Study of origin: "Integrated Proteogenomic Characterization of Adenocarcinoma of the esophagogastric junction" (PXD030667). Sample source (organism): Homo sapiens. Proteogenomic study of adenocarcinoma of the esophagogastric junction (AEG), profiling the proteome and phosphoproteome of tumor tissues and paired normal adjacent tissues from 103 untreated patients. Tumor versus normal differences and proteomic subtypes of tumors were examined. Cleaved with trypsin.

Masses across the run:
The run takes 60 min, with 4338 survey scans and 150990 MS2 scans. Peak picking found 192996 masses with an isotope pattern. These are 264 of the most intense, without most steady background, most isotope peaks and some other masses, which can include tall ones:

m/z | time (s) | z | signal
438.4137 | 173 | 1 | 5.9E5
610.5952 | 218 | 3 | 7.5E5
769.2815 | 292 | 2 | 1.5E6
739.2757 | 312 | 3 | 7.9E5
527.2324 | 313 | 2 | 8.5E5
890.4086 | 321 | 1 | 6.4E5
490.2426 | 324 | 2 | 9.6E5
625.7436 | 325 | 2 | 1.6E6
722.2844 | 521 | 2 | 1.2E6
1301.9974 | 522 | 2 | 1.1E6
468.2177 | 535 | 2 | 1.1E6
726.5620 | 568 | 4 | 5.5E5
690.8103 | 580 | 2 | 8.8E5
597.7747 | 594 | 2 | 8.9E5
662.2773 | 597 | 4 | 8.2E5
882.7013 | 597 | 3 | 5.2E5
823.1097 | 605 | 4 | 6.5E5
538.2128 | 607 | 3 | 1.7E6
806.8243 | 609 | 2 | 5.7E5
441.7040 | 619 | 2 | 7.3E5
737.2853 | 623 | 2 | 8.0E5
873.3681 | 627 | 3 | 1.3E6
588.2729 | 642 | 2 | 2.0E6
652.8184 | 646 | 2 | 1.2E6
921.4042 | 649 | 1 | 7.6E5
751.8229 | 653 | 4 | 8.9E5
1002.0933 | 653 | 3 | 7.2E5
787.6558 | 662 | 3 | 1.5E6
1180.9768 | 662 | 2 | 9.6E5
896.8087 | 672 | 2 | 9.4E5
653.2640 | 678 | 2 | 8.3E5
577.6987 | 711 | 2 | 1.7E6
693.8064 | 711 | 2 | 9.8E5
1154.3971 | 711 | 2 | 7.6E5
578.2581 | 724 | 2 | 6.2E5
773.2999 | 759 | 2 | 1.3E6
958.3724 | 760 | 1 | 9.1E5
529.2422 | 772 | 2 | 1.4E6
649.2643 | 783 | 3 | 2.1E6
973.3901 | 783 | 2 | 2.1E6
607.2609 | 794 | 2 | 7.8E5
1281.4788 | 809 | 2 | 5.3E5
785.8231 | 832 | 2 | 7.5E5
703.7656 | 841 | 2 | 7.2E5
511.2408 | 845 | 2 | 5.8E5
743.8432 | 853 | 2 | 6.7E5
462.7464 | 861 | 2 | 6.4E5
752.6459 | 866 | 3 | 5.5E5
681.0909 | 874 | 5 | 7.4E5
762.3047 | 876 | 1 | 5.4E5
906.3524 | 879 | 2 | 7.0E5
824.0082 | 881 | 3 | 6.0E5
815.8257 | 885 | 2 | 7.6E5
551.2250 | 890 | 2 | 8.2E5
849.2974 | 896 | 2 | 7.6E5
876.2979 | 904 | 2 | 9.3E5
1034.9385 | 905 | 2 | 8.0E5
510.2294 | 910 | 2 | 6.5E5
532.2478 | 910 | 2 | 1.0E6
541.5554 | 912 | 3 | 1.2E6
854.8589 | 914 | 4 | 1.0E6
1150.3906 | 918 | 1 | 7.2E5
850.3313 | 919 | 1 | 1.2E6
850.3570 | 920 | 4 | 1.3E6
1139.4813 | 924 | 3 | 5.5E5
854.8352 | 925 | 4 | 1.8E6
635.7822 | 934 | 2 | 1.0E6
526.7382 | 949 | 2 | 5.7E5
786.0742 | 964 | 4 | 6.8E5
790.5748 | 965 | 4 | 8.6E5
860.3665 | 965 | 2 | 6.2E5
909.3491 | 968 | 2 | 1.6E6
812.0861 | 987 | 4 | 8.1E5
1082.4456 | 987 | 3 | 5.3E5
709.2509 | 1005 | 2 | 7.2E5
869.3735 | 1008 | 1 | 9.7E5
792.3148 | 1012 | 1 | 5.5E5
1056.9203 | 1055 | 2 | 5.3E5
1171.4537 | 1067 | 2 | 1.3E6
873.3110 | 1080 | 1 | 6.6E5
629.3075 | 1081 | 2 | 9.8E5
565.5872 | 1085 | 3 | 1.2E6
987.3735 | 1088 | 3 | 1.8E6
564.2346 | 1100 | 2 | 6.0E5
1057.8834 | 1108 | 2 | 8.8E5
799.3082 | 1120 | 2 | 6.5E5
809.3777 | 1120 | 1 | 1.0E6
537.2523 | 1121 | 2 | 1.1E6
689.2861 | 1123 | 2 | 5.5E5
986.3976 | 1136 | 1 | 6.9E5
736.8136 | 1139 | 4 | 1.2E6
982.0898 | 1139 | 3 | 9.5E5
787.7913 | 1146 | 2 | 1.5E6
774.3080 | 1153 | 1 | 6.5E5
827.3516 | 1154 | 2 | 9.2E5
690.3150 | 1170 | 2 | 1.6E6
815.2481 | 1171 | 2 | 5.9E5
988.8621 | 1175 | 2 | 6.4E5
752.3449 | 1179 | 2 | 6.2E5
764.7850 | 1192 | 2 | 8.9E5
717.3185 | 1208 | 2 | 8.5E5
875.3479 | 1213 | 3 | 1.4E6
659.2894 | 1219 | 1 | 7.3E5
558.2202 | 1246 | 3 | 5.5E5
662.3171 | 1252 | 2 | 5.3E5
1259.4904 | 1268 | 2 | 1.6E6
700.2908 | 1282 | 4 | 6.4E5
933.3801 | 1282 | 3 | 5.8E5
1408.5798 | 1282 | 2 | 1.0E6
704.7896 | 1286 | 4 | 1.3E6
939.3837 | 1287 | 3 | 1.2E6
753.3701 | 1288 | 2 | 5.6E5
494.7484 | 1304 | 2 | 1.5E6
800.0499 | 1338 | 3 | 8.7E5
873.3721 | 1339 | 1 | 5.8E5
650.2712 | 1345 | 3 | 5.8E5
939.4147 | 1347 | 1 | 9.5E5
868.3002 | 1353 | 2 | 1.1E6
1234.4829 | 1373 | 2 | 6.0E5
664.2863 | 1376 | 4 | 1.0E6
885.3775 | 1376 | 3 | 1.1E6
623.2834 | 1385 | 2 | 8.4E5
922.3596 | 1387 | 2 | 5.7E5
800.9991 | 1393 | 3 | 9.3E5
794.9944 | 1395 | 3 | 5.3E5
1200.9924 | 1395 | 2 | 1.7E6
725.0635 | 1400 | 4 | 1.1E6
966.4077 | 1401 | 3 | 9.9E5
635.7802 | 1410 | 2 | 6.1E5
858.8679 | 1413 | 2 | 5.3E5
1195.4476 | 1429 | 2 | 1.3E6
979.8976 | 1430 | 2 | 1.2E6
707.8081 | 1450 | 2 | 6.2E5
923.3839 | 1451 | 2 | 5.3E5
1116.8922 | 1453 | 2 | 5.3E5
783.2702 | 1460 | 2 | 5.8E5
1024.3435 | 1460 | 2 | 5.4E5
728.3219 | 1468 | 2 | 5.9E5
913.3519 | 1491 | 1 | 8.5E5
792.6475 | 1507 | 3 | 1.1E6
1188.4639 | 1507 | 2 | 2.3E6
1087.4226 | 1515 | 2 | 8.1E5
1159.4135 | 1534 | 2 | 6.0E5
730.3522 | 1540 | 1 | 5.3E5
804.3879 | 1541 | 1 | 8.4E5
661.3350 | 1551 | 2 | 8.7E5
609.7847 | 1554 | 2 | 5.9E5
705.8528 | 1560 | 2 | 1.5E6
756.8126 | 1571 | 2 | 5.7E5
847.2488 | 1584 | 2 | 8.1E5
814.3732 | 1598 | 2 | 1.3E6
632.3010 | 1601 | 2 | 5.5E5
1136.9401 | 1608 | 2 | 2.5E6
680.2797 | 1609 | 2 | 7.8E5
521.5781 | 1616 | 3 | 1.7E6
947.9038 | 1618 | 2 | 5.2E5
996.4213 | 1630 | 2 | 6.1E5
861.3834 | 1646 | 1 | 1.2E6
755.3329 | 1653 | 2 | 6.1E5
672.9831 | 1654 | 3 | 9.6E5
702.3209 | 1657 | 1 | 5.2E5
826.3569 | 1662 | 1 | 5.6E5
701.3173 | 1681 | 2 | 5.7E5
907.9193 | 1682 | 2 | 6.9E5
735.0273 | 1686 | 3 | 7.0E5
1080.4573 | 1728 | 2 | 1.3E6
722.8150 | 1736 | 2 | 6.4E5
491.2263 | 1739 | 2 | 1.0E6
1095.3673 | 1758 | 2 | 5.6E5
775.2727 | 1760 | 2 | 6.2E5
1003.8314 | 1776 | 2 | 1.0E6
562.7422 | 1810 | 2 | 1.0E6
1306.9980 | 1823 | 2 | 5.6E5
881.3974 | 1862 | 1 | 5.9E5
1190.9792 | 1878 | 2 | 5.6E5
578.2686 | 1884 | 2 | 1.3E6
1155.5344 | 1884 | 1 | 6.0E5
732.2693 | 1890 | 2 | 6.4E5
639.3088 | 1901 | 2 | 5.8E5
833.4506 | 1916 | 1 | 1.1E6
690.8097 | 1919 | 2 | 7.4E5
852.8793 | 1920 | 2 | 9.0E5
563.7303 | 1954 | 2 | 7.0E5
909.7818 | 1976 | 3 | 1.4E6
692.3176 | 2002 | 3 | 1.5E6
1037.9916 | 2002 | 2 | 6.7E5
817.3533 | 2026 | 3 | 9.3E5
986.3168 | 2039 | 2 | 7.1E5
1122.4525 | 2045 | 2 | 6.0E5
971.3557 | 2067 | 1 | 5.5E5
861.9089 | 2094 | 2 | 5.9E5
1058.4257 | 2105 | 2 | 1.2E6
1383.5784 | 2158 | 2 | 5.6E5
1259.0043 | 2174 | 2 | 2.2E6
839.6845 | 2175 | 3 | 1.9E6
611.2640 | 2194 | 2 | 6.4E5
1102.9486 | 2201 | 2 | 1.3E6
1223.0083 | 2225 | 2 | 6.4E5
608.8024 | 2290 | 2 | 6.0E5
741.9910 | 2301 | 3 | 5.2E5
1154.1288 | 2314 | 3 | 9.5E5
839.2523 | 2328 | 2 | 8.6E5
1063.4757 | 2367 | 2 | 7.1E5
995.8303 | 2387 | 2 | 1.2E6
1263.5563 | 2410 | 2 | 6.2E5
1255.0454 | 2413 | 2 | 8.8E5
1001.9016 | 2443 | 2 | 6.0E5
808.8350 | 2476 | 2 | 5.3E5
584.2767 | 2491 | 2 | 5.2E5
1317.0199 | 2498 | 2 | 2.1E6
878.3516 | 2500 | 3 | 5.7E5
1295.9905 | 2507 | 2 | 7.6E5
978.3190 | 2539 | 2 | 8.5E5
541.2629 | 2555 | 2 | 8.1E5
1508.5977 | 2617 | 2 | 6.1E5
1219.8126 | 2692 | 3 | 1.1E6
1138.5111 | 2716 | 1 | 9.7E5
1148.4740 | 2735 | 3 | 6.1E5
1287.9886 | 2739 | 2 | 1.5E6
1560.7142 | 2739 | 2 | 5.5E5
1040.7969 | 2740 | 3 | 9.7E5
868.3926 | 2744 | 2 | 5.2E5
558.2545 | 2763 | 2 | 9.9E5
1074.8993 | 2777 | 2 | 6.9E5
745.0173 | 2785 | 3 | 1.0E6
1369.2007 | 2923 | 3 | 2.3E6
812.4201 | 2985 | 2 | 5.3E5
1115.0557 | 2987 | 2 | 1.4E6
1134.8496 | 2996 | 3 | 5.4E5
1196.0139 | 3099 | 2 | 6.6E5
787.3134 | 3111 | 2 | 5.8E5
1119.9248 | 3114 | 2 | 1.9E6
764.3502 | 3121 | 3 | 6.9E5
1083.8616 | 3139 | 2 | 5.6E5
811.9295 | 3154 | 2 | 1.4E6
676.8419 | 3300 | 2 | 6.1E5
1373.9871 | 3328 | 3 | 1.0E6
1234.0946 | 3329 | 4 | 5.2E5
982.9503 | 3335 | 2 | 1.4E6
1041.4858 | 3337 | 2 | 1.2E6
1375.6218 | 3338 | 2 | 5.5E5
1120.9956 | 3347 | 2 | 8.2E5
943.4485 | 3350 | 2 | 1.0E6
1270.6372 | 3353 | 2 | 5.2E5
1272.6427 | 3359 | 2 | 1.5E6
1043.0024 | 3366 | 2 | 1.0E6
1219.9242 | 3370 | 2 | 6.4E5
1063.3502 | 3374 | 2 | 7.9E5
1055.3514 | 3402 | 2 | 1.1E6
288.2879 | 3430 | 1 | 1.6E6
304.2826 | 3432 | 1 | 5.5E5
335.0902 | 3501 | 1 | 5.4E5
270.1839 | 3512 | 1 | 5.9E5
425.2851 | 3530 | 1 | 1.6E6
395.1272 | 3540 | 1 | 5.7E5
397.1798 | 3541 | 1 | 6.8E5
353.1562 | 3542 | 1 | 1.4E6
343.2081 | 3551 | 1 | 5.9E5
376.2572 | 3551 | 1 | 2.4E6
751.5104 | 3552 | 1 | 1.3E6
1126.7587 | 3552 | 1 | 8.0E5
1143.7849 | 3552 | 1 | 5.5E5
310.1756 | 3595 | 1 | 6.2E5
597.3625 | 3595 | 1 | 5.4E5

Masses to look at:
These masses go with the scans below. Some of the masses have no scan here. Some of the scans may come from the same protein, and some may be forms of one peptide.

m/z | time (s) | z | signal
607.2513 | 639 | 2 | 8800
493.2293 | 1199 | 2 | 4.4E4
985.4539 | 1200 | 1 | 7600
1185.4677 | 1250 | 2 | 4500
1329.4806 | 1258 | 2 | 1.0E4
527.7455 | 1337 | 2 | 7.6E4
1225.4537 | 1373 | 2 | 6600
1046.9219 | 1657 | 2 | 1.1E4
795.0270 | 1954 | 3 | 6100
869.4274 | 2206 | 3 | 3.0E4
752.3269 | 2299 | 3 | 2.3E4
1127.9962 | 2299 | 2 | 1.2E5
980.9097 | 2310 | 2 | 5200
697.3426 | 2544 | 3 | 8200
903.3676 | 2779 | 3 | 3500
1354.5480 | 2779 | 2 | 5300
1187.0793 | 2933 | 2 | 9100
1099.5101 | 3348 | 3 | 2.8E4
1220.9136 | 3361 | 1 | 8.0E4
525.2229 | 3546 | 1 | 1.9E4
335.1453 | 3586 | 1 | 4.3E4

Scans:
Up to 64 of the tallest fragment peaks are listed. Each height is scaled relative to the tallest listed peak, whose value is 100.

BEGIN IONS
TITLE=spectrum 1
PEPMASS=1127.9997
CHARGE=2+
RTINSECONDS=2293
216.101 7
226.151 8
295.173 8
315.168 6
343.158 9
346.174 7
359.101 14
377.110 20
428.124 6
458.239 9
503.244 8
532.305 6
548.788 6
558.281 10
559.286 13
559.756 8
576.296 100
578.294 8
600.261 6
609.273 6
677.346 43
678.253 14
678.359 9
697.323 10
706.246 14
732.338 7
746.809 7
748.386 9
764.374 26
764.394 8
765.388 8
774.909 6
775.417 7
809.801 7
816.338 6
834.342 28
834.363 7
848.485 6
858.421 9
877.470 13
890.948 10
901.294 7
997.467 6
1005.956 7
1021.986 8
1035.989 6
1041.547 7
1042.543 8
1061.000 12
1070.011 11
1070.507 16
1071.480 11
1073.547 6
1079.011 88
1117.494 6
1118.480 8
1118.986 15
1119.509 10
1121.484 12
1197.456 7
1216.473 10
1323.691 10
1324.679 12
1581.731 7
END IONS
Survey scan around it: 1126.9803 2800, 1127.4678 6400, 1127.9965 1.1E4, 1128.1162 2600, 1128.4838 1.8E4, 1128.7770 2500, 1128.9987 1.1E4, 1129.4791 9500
What each peak is: y6 = 576.296, y7 +T = 677.346, y8 +S = 764.374, y9 +L = 877.470, y13 = 1323.691, y15^2 +PK = 774.909, y16^2 +S[Phospho] = 858.421, y19^2 +TC[Carbamidomethyl]Y = 1070.507, b3 +DTC[Carbamidomethyl] = 377.110, y6-H2O = 558.281, y17-H3PO4^2 = 890.948, b3-H2O = 359.101, b6-H3PO4 = 706.246, b7-H3PO4 = 834.342, b10-H3PO4 = 1117.494, b10-H2O = 1197.456, b12-H3PO4^2 = 697.323, b14-H3PO4 = 1581.731, b19-H3PO4^2 = 1005.956, prec-H3PO4^2 = 1079.011, prec-H2O^2 = 1118.986, prec-NH3^2 = 1119.509, internal PSSA = 343.158, internal YS[Phospho]P = 428.124, y15^2+i = 775.417
Top candidate: DTC[Carbamidomethyl]YS[Phospho]PKPSVYLSTPSSASK, confident
From: CD2-associated protein (CD2AP, Q9Y5K6)

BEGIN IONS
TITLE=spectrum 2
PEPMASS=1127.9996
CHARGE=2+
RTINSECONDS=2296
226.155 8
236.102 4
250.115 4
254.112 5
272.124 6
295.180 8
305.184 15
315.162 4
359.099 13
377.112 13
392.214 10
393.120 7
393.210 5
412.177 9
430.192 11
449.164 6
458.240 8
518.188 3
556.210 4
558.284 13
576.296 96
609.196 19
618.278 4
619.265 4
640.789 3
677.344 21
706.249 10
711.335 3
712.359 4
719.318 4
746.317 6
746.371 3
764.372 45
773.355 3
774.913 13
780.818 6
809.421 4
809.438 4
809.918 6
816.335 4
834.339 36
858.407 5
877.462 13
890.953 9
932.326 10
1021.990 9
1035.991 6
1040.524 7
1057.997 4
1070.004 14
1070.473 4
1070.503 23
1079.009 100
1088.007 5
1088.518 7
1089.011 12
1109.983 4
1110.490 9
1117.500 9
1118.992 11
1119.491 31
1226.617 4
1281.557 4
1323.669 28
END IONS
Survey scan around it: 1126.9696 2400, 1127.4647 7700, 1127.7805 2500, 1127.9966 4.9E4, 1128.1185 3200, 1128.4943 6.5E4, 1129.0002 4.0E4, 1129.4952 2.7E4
Same precursor as scan 1 and at about the same time. Recurring here: that scan's b3, y6, y7, y8, y9, y13, y15^2 and y16^2.
What each peak is: y3 +ASK = 305.184, y4 +S = 392.214, y6 +PS = 576.296, y7 +T = 677.344, y8 +S = 764.372, y9 +L = 877.462, y10 +Y = 1040.524, y12 +SV = 1226.617, y13 +P = 1323.669, y15^2 +PK = 774.913, y16^2 +S[Phospho] = 858.407, y19^2 +TC[Carbamidomethyl]Y = 1070.473, b3 +DTC[Carbamidomethyl] = 377.112, b7 = 932.326, b12^2 = 746.317, y6-H2O = 558.284, y8-H2O = 746.371, y16-H3PO4^2 = 809.421, y17-H3PO4^2 = 890.953, b3-H2O = 359.099, b5-H3PO4 = 609.196, b6-H3PO4 = 706.249, b7-H3PO4 = 834.339, b10-H3PO4 = 1117.500, b11-H3PO4^2 = 640.789, b13-H2O^2 = 780.818, prec-H3PO4^2 = 1079.009, prec-H2O^2 = 1118.992, prec-NH3^2 = 1119.491, internal PK = 226.155, internal PSS-H2O = 254.112, internal PSS = 272.124, internal PSSAS = 430.192, y16-H3PO4^2+i = 809.918
Top candidate: DTC[Carbamidomethyl]YS[Phospho]PKPSVYLSTPSSASK, confident
From: CD2-associated protein (CD2AP, Q9Y5K6)

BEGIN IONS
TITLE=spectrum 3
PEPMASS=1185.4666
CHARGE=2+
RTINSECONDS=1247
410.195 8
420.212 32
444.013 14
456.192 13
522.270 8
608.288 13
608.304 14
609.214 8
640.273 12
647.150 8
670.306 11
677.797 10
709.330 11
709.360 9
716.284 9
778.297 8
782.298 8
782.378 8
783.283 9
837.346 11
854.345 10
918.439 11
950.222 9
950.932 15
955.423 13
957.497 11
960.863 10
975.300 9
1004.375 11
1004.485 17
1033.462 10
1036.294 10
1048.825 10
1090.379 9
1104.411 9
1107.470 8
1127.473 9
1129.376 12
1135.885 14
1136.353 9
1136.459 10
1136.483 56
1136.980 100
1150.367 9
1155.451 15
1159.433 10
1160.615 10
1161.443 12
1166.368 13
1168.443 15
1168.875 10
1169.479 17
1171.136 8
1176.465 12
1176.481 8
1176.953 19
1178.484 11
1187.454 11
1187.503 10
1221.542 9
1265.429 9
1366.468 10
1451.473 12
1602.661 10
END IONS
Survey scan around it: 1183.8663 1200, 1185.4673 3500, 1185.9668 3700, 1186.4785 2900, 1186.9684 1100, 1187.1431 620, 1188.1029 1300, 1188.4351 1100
What each peak is: y4 = 420.212, y6 +ST = 608.304, y7 +T = 709.360, y10 +SHA = 1004.485, b8 = 854.345, b12 = 1366.468, b15-H3PO4^2 = 782.298, prec-H3PO4^2 = 1136.483, prec-H2O^2 = 1176.465, prec-NH3^2 = 1176.953, prec-H3PO4^2+i = 1136.980
Top candidate: YSISSDNSDT[Phospho]TDSHATSTSASR, unlikely; YSISS[Phospho]DNSDTTDSHATSTSASR, unlikely; YS[Phospho]ISSDNSDTTDSHATSTSASR, unlikely; YSISSDNS[Phospho]DTTDSHATSTSASR, unlikely
From: E3 ubiquitin-protein ligase Jade-2 (JADE2, Q9NQC1), if the peptide is right

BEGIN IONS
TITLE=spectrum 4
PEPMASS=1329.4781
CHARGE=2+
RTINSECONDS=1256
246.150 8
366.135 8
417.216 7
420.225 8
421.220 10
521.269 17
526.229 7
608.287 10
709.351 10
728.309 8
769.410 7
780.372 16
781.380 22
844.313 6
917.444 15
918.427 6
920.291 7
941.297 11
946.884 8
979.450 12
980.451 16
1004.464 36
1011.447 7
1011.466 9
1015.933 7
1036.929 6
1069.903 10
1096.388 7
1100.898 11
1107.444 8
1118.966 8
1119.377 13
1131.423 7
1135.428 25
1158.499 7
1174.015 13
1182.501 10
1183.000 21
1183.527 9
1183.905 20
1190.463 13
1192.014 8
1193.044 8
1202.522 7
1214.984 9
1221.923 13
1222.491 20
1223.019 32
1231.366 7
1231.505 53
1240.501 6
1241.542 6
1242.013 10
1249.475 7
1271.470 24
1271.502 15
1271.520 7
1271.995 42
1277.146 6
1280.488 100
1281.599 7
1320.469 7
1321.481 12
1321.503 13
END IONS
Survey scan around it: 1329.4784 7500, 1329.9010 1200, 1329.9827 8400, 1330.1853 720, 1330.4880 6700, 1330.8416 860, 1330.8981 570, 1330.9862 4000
What each peak is: y4 = 420.225, y5 +T = 521.269, y7 +TS = 709.351, y8 +A = 780.372, y9 +H = 917.444, y10 +S = 1004.464, y21^2 = 1183.905, b7 = 781.380, y12-H3PO4 = 1202.522, prec-H3PO4^2 = 1280.488, prec-H2O^2 = 1320.469
Top candidate: KYSISSDNS[Phospho]DT[Phospho]T[Phospho]DSHATSTSASR, unlikely; KYSISSDNS[Phospho]DT[Phospho]TDS[Phospho]HATSTSASR, unlikely; KY[Phospho]SISSDNSDT[Phospho]T[Phospho]DSHATSTSASR, unlikely
From: E3 ubiquitin-protein ligase Jade-2 (JADE2, Q9NQC1), if the peptide is right

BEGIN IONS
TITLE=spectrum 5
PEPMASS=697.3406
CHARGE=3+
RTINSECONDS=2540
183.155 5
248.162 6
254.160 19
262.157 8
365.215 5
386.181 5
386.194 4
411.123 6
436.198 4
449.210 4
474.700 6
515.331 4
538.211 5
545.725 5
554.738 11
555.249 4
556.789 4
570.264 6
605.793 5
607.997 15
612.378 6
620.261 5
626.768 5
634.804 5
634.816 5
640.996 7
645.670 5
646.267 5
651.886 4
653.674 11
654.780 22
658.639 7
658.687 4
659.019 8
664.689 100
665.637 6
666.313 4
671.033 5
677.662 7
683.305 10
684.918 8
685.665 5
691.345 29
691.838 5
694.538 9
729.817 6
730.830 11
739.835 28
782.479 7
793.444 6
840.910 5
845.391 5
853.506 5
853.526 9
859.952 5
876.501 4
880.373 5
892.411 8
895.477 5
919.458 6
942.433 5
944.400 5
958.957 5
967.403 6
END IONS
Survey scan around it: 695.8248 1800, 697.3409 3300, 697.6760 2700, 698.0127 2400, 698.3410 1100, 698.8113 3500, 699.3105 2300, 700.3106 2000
What each peak is: y8 = 782.479, y9 +A = 853.506, b9^2 = 554.738, b11^2 +EA = 654.780, b9-H2O^2 = 545.725, b10-H3PO4^2 = 570.264, b11-H3PO4^2 = 605.793, b11-NH3^2 = 646.267, prec-H3PO4^3 = 664.689, prec-H2O^3 = 691.345
Top candidate: YQGLEHRGS[Phospho]EASPALPGLK, possible; Y[Phospho]QGLEHRGSEASPALPGLK, unlikely
From: Tumor necrosis factor receptor superfamily member 13B (TNFRSF13B, O14836), if the peptide is right

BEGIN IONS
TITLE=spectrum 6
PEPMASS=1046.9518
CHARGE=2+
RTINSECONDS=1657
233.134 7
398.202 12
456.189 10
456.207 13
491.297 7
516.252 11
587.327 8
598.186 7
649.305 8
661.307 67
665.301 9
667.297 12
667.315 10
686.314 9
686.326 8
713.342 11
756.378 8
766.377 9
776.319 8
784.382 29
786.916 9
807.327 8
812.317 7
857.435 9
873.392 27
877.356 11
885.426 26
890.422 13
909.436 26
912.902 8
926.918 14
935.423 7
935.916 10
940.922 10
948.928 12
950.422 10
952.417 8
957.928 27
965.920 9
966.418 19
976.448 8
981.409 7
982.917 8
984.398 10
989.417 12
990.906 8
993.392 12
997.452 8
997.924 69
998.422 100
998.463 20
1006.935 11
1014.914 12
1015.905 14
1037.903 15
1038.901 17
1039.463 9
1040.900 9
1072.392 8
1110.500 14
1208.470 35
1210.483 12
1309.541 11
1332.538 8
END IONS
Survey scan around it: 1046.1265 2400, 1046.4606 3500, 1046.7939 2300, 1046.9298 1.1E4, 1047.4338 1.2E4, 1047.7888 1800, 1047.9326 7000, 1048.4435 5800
What each peak is: y6 = 661.307, y8 +PD = 873.392, y11 +PGT[Phospho] = 1208.470, b4 = 398.202, b8 = 784.382, b9 +T = 885.426, y11-H3PO4 = 1110.500, b7-H2O = 667.297, b8-H2O = 766.377, a9 = 857.435, internal PTQE = 456.207
Top candidate: APTQESAVTPGT[Phospho]PDPTC[Carbamidomethyl]AGR, probable
From: Tumor necrosis factor receptor superfamily member 13B (TNFRSF13B, O14836)

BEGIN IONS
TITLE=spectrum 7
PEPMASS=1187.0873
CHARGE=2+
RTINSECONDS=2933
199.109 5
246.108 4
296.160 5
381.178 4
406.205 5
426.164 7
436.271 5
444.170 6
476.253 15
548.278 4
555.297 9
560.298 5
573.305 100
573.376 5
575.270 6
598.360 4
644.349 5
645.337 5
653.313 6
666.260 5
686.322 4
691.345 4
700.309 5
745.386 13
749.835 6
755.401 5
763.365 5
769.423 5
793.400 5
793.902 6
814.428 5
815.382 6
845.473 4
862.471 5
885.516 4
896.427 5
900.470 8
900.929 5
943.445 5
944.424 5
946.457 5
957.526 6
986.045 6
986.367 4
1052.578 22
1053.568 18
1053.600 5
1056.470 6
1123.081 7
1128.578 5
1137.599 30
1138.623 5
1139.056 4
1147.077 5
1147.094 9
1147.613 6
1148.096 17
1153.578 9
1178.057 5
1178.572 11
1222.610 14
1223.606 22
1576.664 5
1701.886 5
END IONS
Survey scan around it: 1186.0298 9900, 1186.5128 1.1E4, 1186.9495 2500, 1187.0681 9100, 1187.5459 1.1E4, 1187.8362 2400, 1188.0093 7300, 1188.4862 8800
What each peak is: y4 = 555.297, y5 +M = 686.322, y6 +E = 815.382, b7 = 745.386, b16-NH3^2 = 900.929, prec-H3PO4^2 = 1137.599, prec-NH3^2 = 1178.057
Top candidate: GTNIYVPSSYHLPKEMKS[Phospho]LK at M+1, possible
From: SMC5-SMC6 complex localization factor protein 2 (SLF2, Q8IX21), if the peptide is right

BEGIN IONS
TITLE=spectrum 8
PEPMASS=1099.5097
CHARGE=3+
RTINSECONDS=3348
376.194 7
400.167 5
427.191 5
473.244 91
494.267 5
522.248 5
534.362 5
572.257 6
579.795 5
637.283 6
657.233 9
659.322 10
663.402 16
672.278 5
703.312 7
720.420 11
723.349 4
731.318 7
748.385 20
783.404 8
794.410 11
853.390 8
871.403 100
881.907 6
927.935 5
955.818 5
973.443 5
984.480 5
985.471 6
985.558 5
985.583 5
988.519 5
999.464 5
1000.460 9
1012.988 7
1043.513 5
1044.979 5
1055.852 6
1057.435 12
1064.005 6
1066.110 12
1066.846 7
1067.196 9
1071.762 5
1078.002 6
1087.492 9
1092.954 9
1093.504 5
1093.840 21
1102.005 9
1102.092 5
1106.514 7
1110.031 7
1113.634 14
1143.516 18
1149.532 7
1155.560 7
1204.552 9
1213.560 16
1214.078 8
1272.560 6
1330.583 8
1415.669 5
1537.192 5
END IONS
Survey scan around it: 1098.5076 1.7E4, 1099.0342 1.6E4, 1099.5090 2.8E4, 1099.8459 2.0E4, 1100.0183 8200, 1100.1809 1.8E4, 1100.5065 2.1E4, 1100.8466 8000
What each peak is: y4 = 376.194, y5 +P = 473.244, y6 +W = 659.322, y8 +PD = 871.403, y9 +Q = 999.464, y11 +GS = 1143.516, y11^2 = 572.257, y12 +E = 1272.560, y19^2 = 973.443, b5 = 534.362, b6 +E = 663.402, b7 +G = 720.420, b10 +PPA = 985.583, b11 +Q = 1113.634, y8-H2O = 853.390, prec-H3PO4^3 = 1066.846, prec-H2O^3 = 1093.504, prec-NH3^3 = 1093.840
Top candidate: ILPPLEGPPAQAS[Phospho]PSSTMLGEGSQPDWPGGSR, likely
From: E3 ubiquitin-protein ligase Jade-2 (JADE2, Q9NQC1), if the peptide is right

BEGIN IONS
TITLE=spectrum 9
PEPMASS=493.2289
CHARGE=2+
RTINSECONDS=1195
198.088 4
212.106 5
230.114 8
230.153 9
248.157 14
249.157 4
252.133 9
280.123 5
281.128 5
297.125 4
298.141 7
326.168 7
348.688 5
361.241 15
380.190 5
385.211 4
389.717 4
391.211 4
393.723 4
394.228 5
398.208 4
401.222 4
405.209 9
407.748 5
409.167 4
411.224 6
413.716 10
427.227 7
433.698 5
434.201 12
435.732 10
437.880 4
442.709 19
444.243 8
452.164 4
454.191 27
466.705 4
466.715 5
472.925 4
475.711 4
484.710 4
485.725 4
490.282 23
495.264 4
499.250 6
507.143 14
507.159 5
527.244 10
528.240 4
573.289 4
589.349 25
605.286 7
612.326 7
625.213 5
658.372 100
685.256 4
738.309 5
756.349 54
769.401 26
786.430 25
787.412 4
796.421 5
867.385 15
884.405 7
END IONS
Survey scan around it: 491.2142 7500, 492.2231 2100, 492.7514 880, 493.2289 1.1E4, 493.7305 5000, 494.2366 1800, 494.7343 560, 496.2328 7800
What each peak is: y2 +TK = 248.157, y3 +I = 361.241, y4 +E = 490.282, y5 +V = 589.349, y6 +S[Phospho] = 756.349, y7 +Q = 884.405, y7^2 = 442.709, b2 +TQ = 230.114, b5 +S[Phospho]VE = 625.213, b6 +I = 738.309, y2-H2O = 230.153, y6-H3PO4 = 658.372, y7-H3PO4 = 786.430, y7-NH3 = 867.385, y7-H3PO4^2 = 393.723, y7-H2O^2 = 433.698, y7-NH3^2 = 434.201, b2-H2O = 212.106, b4-H3PO4 = 398.208, b5-H3PO4 = 527.244, prec-H3PO4^2 = 444.243, prec-NH3^2 = 484.710
Top candidate: TQS[Phospho]VEITK, confident
From: CD2-associated protein (CD2AP, Q9Y5K6)

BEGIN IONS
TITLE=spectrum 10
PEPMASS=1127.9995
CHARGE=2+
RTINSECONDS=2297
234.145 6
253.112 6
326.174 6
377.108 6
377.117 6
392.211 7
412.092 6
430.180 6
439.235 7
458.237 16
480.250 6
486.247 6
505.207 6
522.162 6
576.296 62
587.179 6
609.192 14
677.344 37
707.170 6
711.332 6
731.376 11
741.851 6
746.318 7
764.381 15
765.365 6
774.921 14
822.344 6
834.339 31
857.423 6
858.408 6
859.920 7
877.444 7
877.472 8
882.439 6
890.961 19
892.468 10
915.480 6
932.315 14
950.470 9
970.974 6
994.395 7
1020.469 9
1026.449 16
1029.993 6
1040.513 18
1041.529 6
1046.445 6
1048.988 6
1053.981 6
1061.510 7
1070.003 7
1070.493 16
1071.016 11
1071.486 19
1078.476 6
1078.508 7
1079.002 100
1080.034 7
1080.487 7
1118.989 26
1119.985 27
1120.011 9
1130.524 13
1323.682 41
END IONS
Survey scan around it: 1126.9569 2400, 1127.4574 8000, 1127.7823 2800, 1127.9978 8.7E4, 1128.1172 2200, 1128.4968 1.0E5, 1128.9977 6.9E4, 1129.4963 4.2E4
The same precursor as scan 2 and at about the same time. The peaks in common include scan 2's y7, y8, y9, y10, y13, y15^2, y16^2 and y19^2.
What each peak is: y2 +SK = 234.145, y4 +SA = 392.211, y6 +PS = 576.296, y7 +T = 677.344, y8 +S = 764.381, y9 +L = 877.472, y10 +Y = 1040.513, y13 +PSV = 1323.682, y15^2 +PK = 774.921, y16^2 +S[Phospho] = 858.408, y19^2 +TC[Carbamidomethyl]Y = 1070.493, b3 +DTC[Carbamidomethyl] = 377.117, b5 +YS[Phospho] = 707.170, b7 +PK = 932.315, b12^2 = 746.318, y17-H3PO4^2 = 890.961, y18-H3PO4^2 = 970.974, b4-H2O = 522.162, b5-H3PO4 = 609.192, b7-H3PO4 = 834.339, b19-NH3^2 = 1046.445, prec-H3PO4^2 = 1079.002, prec-H2O^2 = 1118.989
Top candidate: DTC[Carbamidomethyl]YS[Phospho]PKPSVYLSTPSSASK, confident
From: CD2-associated protein (CD2AP, Q9Y5K6)

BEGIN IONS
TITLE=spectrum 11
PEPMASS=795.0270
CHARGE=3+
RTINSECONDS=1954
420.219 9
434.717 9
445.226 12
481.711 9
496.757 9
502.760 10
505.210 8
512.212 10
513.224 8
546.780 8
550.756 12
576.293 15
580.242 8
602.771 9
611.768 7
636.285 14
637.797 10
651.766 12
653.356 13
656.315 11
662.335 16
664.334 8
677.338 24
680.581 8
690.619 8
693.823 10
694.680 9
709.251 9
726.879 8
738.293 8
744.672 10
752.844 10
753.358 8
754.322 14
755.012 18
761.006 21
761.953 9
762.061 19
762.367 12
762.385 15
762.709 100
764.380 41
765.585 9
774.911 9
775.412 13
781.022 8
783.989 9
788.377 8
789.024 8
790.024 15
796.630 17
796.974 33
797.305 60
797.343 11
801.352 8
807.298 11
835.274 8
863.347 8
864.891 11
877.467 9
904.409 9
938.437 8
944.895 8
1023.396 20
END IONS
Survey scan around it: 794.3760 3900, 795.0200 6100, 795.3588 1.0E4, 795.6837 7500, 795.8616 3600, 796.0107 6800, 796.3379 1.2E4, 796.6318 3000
What each peak is: y6 = 576.293, y7 +T = 677.338, y8 +S = 764.380, y9 +L = 877.467, y13^2 = 662.335, y15^2 +PK = 774.911, b4 = 505.210, b6 +Y[Phospho]S = 835.274, b15^2 = 904.409, b13-H2O^2 = 801.352, prec-H3PO4^3 = 762.367, prec-H2O^3 = 789.024, y15^2+i = 775.412
Top candidate: KDTC[Carbamidomethyl]Y[Phospho]SPKPSVYLSTPSSASK, possible; KDTC[Carbamidomethyl]YS[Phospho]PKPSVYLSTPSSASK, possible
From: CD2-associated protein (CD2AP, Q9Y5K6)

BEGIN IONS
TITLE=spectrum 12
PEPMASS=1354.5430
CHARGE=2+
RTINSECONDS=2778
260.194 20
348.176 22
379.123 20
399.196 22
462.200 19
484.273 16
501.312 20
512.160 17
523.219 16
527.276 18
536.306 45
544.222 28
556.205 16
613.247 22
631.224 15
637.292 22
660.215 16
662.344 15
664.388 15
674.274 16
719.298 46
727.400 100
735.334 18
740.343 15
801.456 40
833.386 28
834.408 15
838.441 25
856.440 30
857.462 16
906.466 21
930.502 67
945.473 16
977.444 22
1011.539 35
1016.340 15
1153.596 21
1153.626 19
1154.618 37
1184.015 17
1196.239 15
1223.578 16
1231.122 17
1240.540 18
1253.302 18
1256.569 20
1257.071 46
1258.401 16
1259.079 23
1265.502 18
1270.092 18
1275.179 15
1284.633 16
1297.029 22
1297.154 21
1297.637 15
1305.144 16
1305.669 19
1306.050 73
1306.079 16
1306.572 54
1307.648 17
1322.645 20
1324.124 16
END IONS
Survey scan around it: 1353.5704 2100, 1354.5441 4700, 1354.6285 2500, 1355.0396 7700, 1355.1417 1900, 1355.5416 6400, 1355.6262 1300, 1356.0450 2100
What each peak is: y2 +LK = 260.194, y4 +EF = 536.306, y5 +K = 664.388, y6 +H = 801.456, y7 +E = 930.502, b5 = 544.222, y9-H2O = 1154.618, b6-H3PO4 = 613.247
Top candidate: IGEEDS[Phospho]T[Phospho]DDEDGLLEEHKEFLK, probable
From: SMC5-SMC6 complex localization factor protein 2 (SLF2, Q8IX21)

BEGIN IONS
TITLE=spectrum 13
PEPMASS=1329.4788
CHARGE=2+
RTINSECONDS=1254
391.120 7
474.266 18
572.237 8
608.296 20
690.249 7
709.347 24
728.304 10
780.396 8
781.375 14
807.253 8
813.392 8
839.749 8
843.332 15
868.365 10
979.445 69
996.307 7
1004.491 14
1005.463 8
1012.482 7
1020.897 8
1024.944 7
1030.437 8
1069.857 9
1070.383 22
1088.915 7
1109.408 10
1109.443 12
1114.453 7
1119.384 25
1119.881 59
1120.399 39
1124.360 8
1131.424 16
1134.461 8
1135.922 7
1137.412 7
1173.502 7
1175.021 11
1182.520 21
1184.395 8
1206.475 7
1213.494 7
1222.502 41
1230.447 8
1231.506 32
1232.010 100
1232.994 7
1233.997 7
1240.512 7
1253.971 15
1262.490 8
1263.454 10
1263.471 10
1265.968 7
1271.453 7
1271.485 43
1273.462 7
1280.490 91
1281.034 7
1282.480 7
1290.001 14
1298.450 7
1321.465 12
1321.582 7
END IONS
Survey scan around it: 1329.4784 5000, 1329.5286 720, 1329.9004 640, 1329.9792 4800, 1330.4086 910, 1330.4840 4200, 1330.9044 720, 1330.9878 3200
What each peak is: y6 = 608.296, y7 +T = 709.347, y8 +A = 780.396, y10 +SH = 1004.491, y13 +TTD = 1321.582, b19^2 = 1119.881, b4-H2O = 474.266, b6-H3PO4 = 728.304, b7-H3PO4 = 843.332, b9-H3PO4 = 1124.360, prec-H3PO4^2 = 1280.490
Top candidate: KYSIS[Phospho]S[Phospho]DNS[Phospho]DTTDSHATSTSASR, possible; KY[Phospho]SISS[Phospho]DNS[Phospho]DTTDSHATSTSASR, unlikely
From: E3 ubiquitin-protein ligase Jade-2 (JADE2, Q9NQC1), if the peptide is right

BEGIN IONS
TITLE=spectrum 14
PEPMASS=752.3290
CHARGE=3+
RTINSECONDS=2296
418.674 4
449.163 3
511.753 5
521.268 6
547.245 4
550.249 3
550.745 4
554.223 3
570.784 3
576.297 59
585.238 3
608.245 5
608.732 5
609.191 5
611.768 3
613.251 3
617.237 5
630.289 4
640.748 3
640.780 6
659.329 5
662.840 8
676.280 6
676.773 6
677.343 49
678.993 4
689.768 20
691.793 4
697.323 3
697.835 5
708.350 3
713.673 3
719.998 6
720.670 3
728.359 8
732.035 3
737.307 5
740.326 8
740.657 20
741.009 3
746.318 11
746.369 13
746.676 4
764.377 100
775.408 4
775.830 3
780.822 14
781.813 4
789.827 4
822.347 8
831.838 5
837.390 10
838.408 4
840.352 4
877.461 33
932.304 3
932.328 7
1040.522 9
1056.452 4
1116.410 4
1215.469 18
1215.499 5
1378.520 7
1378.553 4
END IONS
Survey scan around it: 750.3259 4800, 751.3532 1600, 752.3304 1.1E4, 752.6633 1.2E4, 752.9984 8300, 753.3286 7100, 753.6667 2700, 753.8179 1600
Same neutral mass as scan 10, at another charge and at about the same time. Recurring here: scan 10's b7, b12^2, y6, y7, y8, y9 and y10.
What each peak is: y6 = 576.297, y7 +T = 677.343, y8 +S = 764.377, y9 +L = 877.461, y10 +Y = 1040.522, b7 = 932.328, b9 +PS = 1116.410, b10 +V = 1215.469, b10^2 = 608.245, b11 +Y = 1378.553, b11^2 = 689.768, b12^2 +L = 746.318, b13^2 +S = 789.827, b14^2 +T = 840.352, y7-H2O = 659.329, y8-H2O = 746.369, y10-H2O^2 = 511.753, b5-H3PO4 = 609.191, b11-H3PO4^2 = 640.780, b12-H3PO4^2 = 697.323, b12-H2O^2 = 737.307, b13-H2O^2 = 780.822, b14-NH3^2 = 831.838
Top candidate: DTC[Carbamidomethyl]YS[Phospho]PKPSVYLSTPSSASK, likely
From: CD2-associated protein (CD2AP, Q9Y5K6), if the peptide is right

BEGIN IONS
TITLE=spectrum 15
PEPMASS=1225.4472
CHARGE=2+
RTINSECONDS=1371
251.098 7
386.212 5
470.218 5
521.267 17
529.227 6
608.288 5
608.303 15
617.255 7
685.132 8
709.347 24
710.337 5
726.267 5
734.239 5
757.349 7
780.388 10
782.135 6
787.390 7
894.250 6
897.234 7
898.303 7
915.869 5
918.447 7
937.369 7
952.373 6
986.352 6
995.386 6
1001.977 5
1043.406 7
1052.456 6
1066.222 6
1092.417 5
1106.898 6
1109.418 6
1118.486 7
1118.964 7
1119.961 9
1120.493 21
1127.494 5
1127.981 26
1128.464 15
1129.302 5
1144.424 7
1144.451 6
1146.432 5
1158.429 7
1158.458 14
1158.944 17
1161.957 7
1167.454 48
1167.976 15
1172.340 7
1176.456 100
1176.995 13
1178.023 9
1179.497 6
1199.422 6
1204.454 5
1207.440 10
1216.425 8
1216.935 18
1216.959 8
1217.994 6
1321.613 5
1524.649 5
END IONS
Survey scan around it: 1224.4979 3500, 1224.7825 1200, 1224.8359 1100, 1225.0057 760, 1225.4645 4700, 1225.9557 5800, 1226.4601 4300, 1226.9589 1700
What each peak is: y5 = 521.267, y6 +S = 608.303, y7 +T = 709.347, y8 +A = 780.388, y13 = 1321.613, b2 +YS = 251.098, b9 = 1129.302, prec-H3PO4^2 = 1176.456, prec-NH3^2 = 1216.935
Top candidate: YSIS[Phospho]S[Phospho]DNSDTTDSHATSTSASR, unlikely; YS[Phospho]ISS[Phospho]DNSDTTDSHATSTSASR, unlikely; YSISS[Phospho]DNS[Phospho]DTTDSHATSTSASR, unlikely; YS[Phospho]IS[Phospho]SDNSDTTDSHATSTSASR, unlikely
From: E3 ubiquitin-protein ligase Jade-2 (JADE2, Q9NQC1), if the peptide is right

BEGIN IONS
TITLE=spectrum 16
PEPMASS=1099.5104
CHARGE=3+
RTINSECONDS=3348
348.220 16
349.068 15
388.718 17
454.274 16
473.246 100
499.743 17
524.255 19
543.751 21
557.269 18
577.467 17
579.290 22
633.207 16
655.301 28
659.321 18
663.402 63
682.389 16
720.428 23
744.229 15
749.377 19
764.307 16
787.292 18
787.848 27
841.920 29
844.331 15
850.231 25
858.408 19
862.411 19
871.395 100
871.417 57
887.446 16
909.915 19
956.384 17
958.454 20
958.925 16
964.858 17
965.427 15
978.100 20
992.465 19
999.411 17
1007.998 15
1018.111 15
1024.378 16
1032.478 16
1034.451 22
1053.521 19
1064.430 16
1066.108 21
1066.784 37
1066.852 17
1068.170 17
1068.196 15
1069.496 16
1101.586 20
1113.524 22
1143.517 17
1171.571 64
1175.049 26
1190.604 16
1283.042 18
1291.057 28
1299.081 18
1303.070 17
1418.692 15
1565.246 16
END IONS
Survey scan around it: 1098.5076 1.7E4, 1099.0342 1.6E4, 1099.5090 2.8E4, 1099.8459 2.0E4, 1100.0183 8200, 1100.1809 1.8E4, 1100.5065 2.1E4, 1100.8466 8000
What each peak is: y5 = 473.246, y6 +W = 659.321, y8 +PD = 871.395, y10^2 +SQ = 543.751, y11 +G = 1143.517, b6 = 663.402, b7 +G = 720.428, prec-H3PO4^3 = 1066.852
Top candidate: ILPPLEGPPAQAS[Phospho]PSSTMLGEGSQPDWPGGSR, possible; ILPPLEGPPAQASPS[Phospho]STMLGEGSQPDWPGGSR, unlikely; ILPPLEGPPAQASPSST[Phospho]MLGEGSQPDWPGGSR, unlikely; ILPPLEGPPAQASPSS[Phospho]TMLGEGSQPDWPGGSR, unlikely
From: E3 ubiquitin-protein ligase Jade-2 (JADE2, Q9NQC1), if the peptide is right

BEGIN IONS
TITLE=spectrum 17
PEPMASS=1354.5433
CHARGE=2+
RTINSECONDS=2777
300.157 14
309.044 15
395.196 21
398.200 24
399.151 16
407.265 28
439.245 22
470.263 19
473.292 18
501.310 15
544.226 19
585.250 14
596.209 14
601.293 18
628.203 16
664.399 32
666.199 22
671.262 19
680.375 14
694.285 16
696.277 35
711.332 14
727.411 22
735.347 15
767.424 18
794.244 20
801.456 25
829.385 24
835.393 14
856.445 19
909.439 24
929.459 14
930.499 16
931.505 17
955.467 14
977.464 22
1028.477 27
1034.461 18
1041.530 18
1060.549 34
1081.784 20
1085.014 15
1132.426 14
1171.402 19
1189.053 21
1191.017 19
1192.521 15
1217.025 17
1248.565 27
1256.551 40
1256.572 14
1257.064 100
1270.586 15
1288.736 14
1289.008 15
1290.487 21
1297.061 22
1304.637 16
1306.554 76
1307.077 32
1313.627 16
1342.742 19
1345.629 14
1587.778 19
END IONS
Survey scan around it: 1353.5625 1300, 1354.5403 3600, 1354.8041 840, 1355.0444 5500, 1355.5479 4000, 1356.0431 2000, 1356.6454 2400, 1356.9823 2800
Same precursor as scan 12 and at about the same time. Recurring here: that scan's b5, y5, y6 and y7.
What each peak is: y3 +FLK = 407.265, y5 +KE = 664.399, y6 +H = 801.456, y7 +E = 930.499, y11 = 1342.742, b3 +IGE = 300.157, b5 +ED = 544.226, y8-H2O = 1041.530, y21-H2O^2 = 1289.008, y7+i = 931.505
Top candidate: IGEEDS[Phospho]T[Phospho]DDEDGLLEEHKEFLK, probable
From: SMC5-SMC6 complex localization factor protein 2 (SLF2, Q8IX21)

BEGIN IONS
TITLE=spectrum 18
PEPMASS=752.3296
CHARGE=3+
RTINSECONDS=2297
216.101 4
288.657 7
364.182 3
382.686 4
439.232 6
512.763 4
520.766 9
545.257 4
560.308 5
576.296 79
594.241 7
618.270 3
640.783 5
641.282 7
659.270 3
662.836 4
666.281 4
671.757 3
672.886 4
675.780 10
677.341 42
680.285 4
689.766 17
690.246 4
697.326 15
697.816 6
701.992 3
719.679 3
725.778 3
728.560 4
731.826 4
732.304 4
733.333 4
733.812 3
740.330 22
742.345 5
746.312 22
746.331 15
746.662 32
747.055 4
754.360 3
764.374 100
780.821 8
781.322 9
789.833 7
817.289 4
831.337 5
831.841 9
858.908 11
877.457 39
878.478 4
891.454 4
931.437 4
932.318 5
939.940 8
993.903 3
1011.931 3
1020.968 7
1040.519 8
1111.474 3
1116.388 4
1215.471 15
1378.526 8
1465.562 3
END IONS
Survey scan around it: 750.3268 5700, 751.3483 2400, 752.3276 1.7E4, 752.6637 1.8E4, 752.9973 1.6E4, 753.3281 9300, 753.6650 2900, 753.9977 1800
Same neutral mass as scan 10, in a different charge state and at about the same time. The peaks in common include that scan's b7, b12^2, y6, y7, y8, y9 and y10.
What each peak is: y6 = 576.296, y6^2 = 288.657, y7 +T = 677.341, y8 +S = 764.374, y8^2 = 382.686, y9 +L = 877.457, y9^2 = 439.232, y10 +Y = 1040.519, y10^2 = 520.766, y17^2 = 939.940, b7 = 932.318, b9 +PS = 1116.388, b10 +V = 1215.471, b11 +Y = 1378.526, b11^2 = 689.766, b12^2 +L = 746.312, b13^2 +S = 789.833, y17-NH3^2 = 931.437, b11-H3PO4^2 = 640.783, b12-H3PO4^2 = 697.326, b13-H2O^2 = 780.821, b13-NH3^2 = 781.322, b14-H2O^2 = 831.337, b14-NH3^2 = 831.841, prec-H3PO4^3 = 719.679, prec-H2O^3 = 746.331, prec-NH3^3 = 746.662, internal YLS = 364.182, internal PSVYL = 560.308, b11-H3PO4^2+i = 641.282
Top candidate: DTC[Carbamidomethyl]YS[Phospho]PKPSVYLSTPSSASK, likely; DTC[Carbamidomethyl]Y[Phospho]SPKPSVYLSTPSSASK, unlikely
From: CD2-associated protein (CD2AP, Q9Y5K6)

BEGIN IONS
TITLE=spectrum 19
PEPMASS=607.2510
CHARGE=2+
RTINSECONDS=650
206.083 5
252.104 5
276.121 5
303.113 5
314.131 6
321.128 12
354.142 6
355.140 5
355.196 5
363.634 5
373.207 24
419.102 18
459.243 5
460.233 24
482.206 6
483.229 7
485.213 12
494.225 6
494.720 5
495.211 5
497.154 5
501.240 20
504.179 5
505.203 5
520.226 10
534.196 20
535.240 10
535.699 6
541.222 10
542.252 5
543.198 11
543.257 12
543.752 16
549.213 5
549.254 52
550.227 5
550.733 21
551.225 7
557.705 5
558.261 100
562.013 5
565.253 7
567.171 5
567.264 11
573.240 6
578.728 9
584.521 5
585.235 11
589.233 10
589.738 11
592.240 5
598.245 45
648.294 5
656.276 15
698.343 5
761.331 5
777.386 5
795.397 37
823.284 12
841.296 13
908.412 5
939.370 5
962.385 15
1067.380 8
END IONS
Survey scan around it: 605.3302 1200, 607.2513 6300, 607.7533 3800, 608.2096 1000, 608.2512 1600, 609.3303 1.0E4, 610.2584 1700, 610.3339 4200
What each peak is: y3 +PEK = 373.207, y4 +S = 460.233, y6 +TH = 698.343, y7 +P = 795.397, y8 +S[Phospho] = 962.385, y9^2 +H = 550.227, y10^2 +G = 578.728, b3 +GGH = 252.104, b4 +S[Phospho] = 419.102, b8 = 841.296, b10 +PE = 1067.380, b10^2 = 534.196, y3-H2O = 355.196, y7-H2O = 777.386, y9-H3PO4^2 = 501.240, y9-H2O^2 = 541.222, b4-H3PO4 = 321.128, b7-H3PO4 = 656.276, b8-H2O = 823.284, b10-H3PO4^2 = 485.213, prec-H3PO4^2 = 558.261, prec-H2O^2 = 598.245, internal SPE = 314.131
Top candidate: GGHS[Phospho]PTHSPEK, confident
From: CD2-associated protein (CD2AP, Q9Y5K6)

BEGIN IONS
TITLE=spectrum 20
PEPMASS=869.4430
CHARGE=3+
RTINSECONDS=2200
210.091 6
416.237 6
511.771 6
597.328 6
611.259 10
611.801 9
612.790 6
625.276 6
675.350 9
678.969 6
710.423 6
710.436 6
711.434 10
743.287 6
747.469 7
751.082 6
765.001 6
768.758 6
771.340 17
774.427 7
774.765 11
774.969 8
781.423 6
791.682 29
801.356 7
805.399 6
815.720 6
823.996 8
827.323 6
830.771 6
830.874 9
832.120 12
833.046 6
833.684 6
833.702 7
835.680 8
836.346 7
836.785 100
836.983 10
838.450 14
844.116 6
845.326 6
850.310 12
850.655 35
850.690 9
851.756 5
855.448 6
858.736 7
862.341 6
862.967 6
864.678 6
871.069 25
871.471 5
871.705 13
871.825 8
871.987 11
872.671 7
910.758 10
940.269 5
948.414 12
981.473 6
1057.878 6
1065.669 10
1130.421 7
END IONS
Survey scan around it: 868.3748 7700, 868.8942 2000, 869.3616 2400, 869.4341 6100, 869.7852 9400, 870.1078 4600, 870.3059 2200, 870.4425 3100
What each peak is: y10 = 1065.669, y13^2 +PEK = 710.436, b13^2 = 771.340, prec-H3PO4^3 = 836.785
Top candidate: T[Phospho]SSSETEEKKPEKPLILQSLGPK, unlikely; TS[Phospho]SSETEEKKPEKPLILQSLGPK, unlikely; TSSS[Phospho]ETEEKKPEKPLILQSLGPK, unlikely; TSS[Phospho]SETEEKKPEKPLILQSLGPK, unlikely
From: CD2-associated protein (CD2AP, Q9Y5K6), if the peptide is right

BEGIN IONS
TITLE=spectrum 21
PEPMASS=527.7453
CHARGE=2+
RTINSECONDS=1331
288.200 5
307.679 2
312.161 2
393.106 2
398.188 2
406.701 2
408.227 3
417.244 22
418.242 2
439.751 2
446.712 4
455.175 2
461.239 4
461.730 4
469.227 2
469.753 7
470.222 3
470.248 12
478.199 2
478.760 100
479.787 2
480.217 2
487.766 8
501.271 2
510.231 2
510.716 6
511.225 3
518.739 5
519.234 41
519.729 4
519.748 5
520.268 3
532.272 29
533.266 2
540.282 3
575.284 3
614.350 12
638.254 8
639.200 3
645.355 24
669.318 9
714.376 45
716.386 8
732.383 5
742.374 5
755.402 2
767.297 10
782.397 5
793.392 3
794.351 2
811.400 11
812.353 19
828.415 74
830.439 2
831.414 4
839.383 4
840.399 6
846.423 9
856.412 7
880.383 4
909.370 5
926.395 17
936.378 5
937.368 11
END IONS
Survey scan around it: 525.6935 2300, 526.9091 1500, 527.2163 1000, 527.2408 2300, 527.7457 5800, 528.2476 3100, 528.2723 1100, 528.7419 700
What each peak is: y2 +LR = 288.200, y3 +E = 417.244, y4 +D = 532.272, y5 +L = 645.355, y6 +S[Phospho] = 812.353, y7 +N = 926.395, b5 = 638.254, b6 +E = 767.297, b7 +L = 880.383, y6-H3PO4 = 714.376, y6-H2O = 794.351, y7-H3PO4 = 828.415, y7-NH3 = 909.370, b3-H3PO4 = 312.161, b5-H3PO4 = 540.282, b6-H3PO4 = 669.318, b7-H3PO4 = 782.397, prec-H3PO4^2 = 478.760, prec-H2O^2 = 518.739, prec-NH3^2 = 519.234
Top candidate: KNS[Phospho]LDELR, confident
From: CD2-associated protein (CD2AP, Q9Y5K6)

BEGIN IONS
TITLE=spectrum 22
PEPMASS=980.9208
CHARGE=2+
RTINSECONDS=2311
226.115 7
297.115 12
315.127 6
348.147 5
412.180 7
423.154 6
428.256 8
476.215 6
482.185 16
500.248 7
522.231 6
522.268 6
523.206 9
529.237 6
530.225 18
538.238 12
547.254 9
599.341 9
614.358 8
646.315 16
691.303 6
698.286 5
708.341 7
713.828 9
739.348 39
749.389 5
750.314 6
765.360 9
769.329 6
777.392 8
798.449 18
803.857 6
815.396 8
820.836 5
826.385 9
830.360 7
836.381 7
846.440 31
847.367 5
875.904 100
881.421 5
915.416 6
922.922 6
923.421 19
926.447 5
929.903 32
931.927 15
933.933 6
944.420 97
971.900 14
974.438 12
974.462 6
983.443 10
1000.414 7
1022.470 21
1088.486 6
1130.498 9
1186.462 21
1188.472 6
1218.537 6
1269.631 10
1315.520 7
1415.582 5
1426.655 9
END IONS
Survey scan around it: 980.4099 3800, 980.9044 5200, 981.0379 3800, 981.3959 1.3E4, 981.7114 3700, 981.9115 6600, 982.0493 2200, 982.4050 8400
What each peak is: y6 = 698.286, y7 +A = 769.329, y10 +SSG = 1000.414, y12 +GE = 1186.462, y13 +E = 1315.520, b5 = 547.254, b6 +V = 646.315, y9-H3PO4 = 815.396, y12-H3PO4 = 1088.486, b5-H2O = 529.237, b5-NH3 = 530.225, prec-H3PO4^2 = 931.927, prec-H2O^2 = 971.900
Top candidate: QAAFEVEGESSGAGLS[Phospho]ADR, probable
From: Engulfment and cell motility protein 3 (ELMO3, Q96BJ8)

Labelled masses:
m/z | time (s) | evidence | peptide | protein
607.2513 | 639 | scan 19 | GGHS[Phospho]PTHSPEK | CD2AP
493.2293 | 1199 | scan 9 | TQS[Phospho]VEITK | CD2AP
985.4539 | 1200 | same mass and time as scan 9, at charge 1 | TQS[Phospho]VEITK | CD2AP
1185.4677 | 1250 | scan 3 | YSISSDNSDT[Phospho]TDSHATSTSASR (only a guess) | JADE2, if the peptide is right
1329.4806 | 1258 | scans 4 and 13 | KYSIS[Phospho]S[Phospho]DNS[Phospho]DTTDSHATSTSASR (uncertain) | JADE2, if the peptide is right
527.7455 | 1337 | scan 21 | KNS[Phospho]LDELR | CD2AP
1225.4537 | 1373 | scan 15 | YSIS[Phospho]S[Phospho]DNSDTTDSHATSTSASR (only a guess) | JADE2, if the peptide is right
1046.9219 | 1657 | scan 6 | APTQESAVTPGT[Phospho]PDPTC[Carbamidomethyl]AGR | TNFRSF13B
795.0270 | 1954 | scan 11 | KDTC[Carbamidomethyl]Y[Phospho]SPKPSVYLSTPSSASK (site uncertain) | CD2AP
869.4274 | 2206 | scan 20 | T[Phospho]SSSETEEKKPEKPLILQSLGPK (only a guess) | CD2AP, if the peptide is right
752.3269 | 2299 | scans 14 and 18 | DTC[Carbamidomethyl]YS[Phospho]PKPSVYLSTPSSASK (uncertain) | CD2AP, if the peptide is right
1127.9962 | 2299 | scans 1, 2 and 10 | DTC[Carbamidomethyl]YS[Phospho]PKPSVYLSTPSSASK | CD2AP
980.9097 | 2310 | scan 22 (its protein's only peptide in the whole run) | QAAFEVEGESSGAGLS[Phospho]ADR | ELMO3 (rests on one peptide)
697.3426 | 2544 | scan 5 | YQGLEHRGS[Phospho]EASPALPGLK (only a guess) | TNFRSF13B, if the peptide is right
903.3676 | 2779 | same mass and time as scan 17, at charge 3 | IGEEDS[Phospho]T[Phospho]DDEDGLLEEHKEFLK | SLF2
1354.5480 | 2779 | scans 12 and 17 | IGEEDS[Phospho]T[Phospho]DDEDGLLEEHKEFLK | SLF2
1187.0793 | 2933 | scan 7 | GTNIYVPSSYHLPKEMKS[Phospho]LK at M+1 (only a guess) | SLF2, if the peptide is right
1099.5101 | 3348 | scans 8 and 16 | ILPPLEGPPAQAS[Phospho]PSSTMLGEGSQPDWPGGSR (uncertain) | JADE2, if the peptide is right
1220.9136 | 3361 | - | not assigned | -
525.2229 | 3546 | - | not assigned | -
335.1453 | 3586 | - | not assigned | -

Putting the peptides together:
- Scans 1, 2, 9, 10, 11, 18, 19 and 21: 5 peptides of CD2-associated protein (CD2AP, Q9Y5K6). These scans cover residues 254-261, 507-517, 537-557 and 580-587 of its 639 residues. Scans 14 and 20 may belong here too.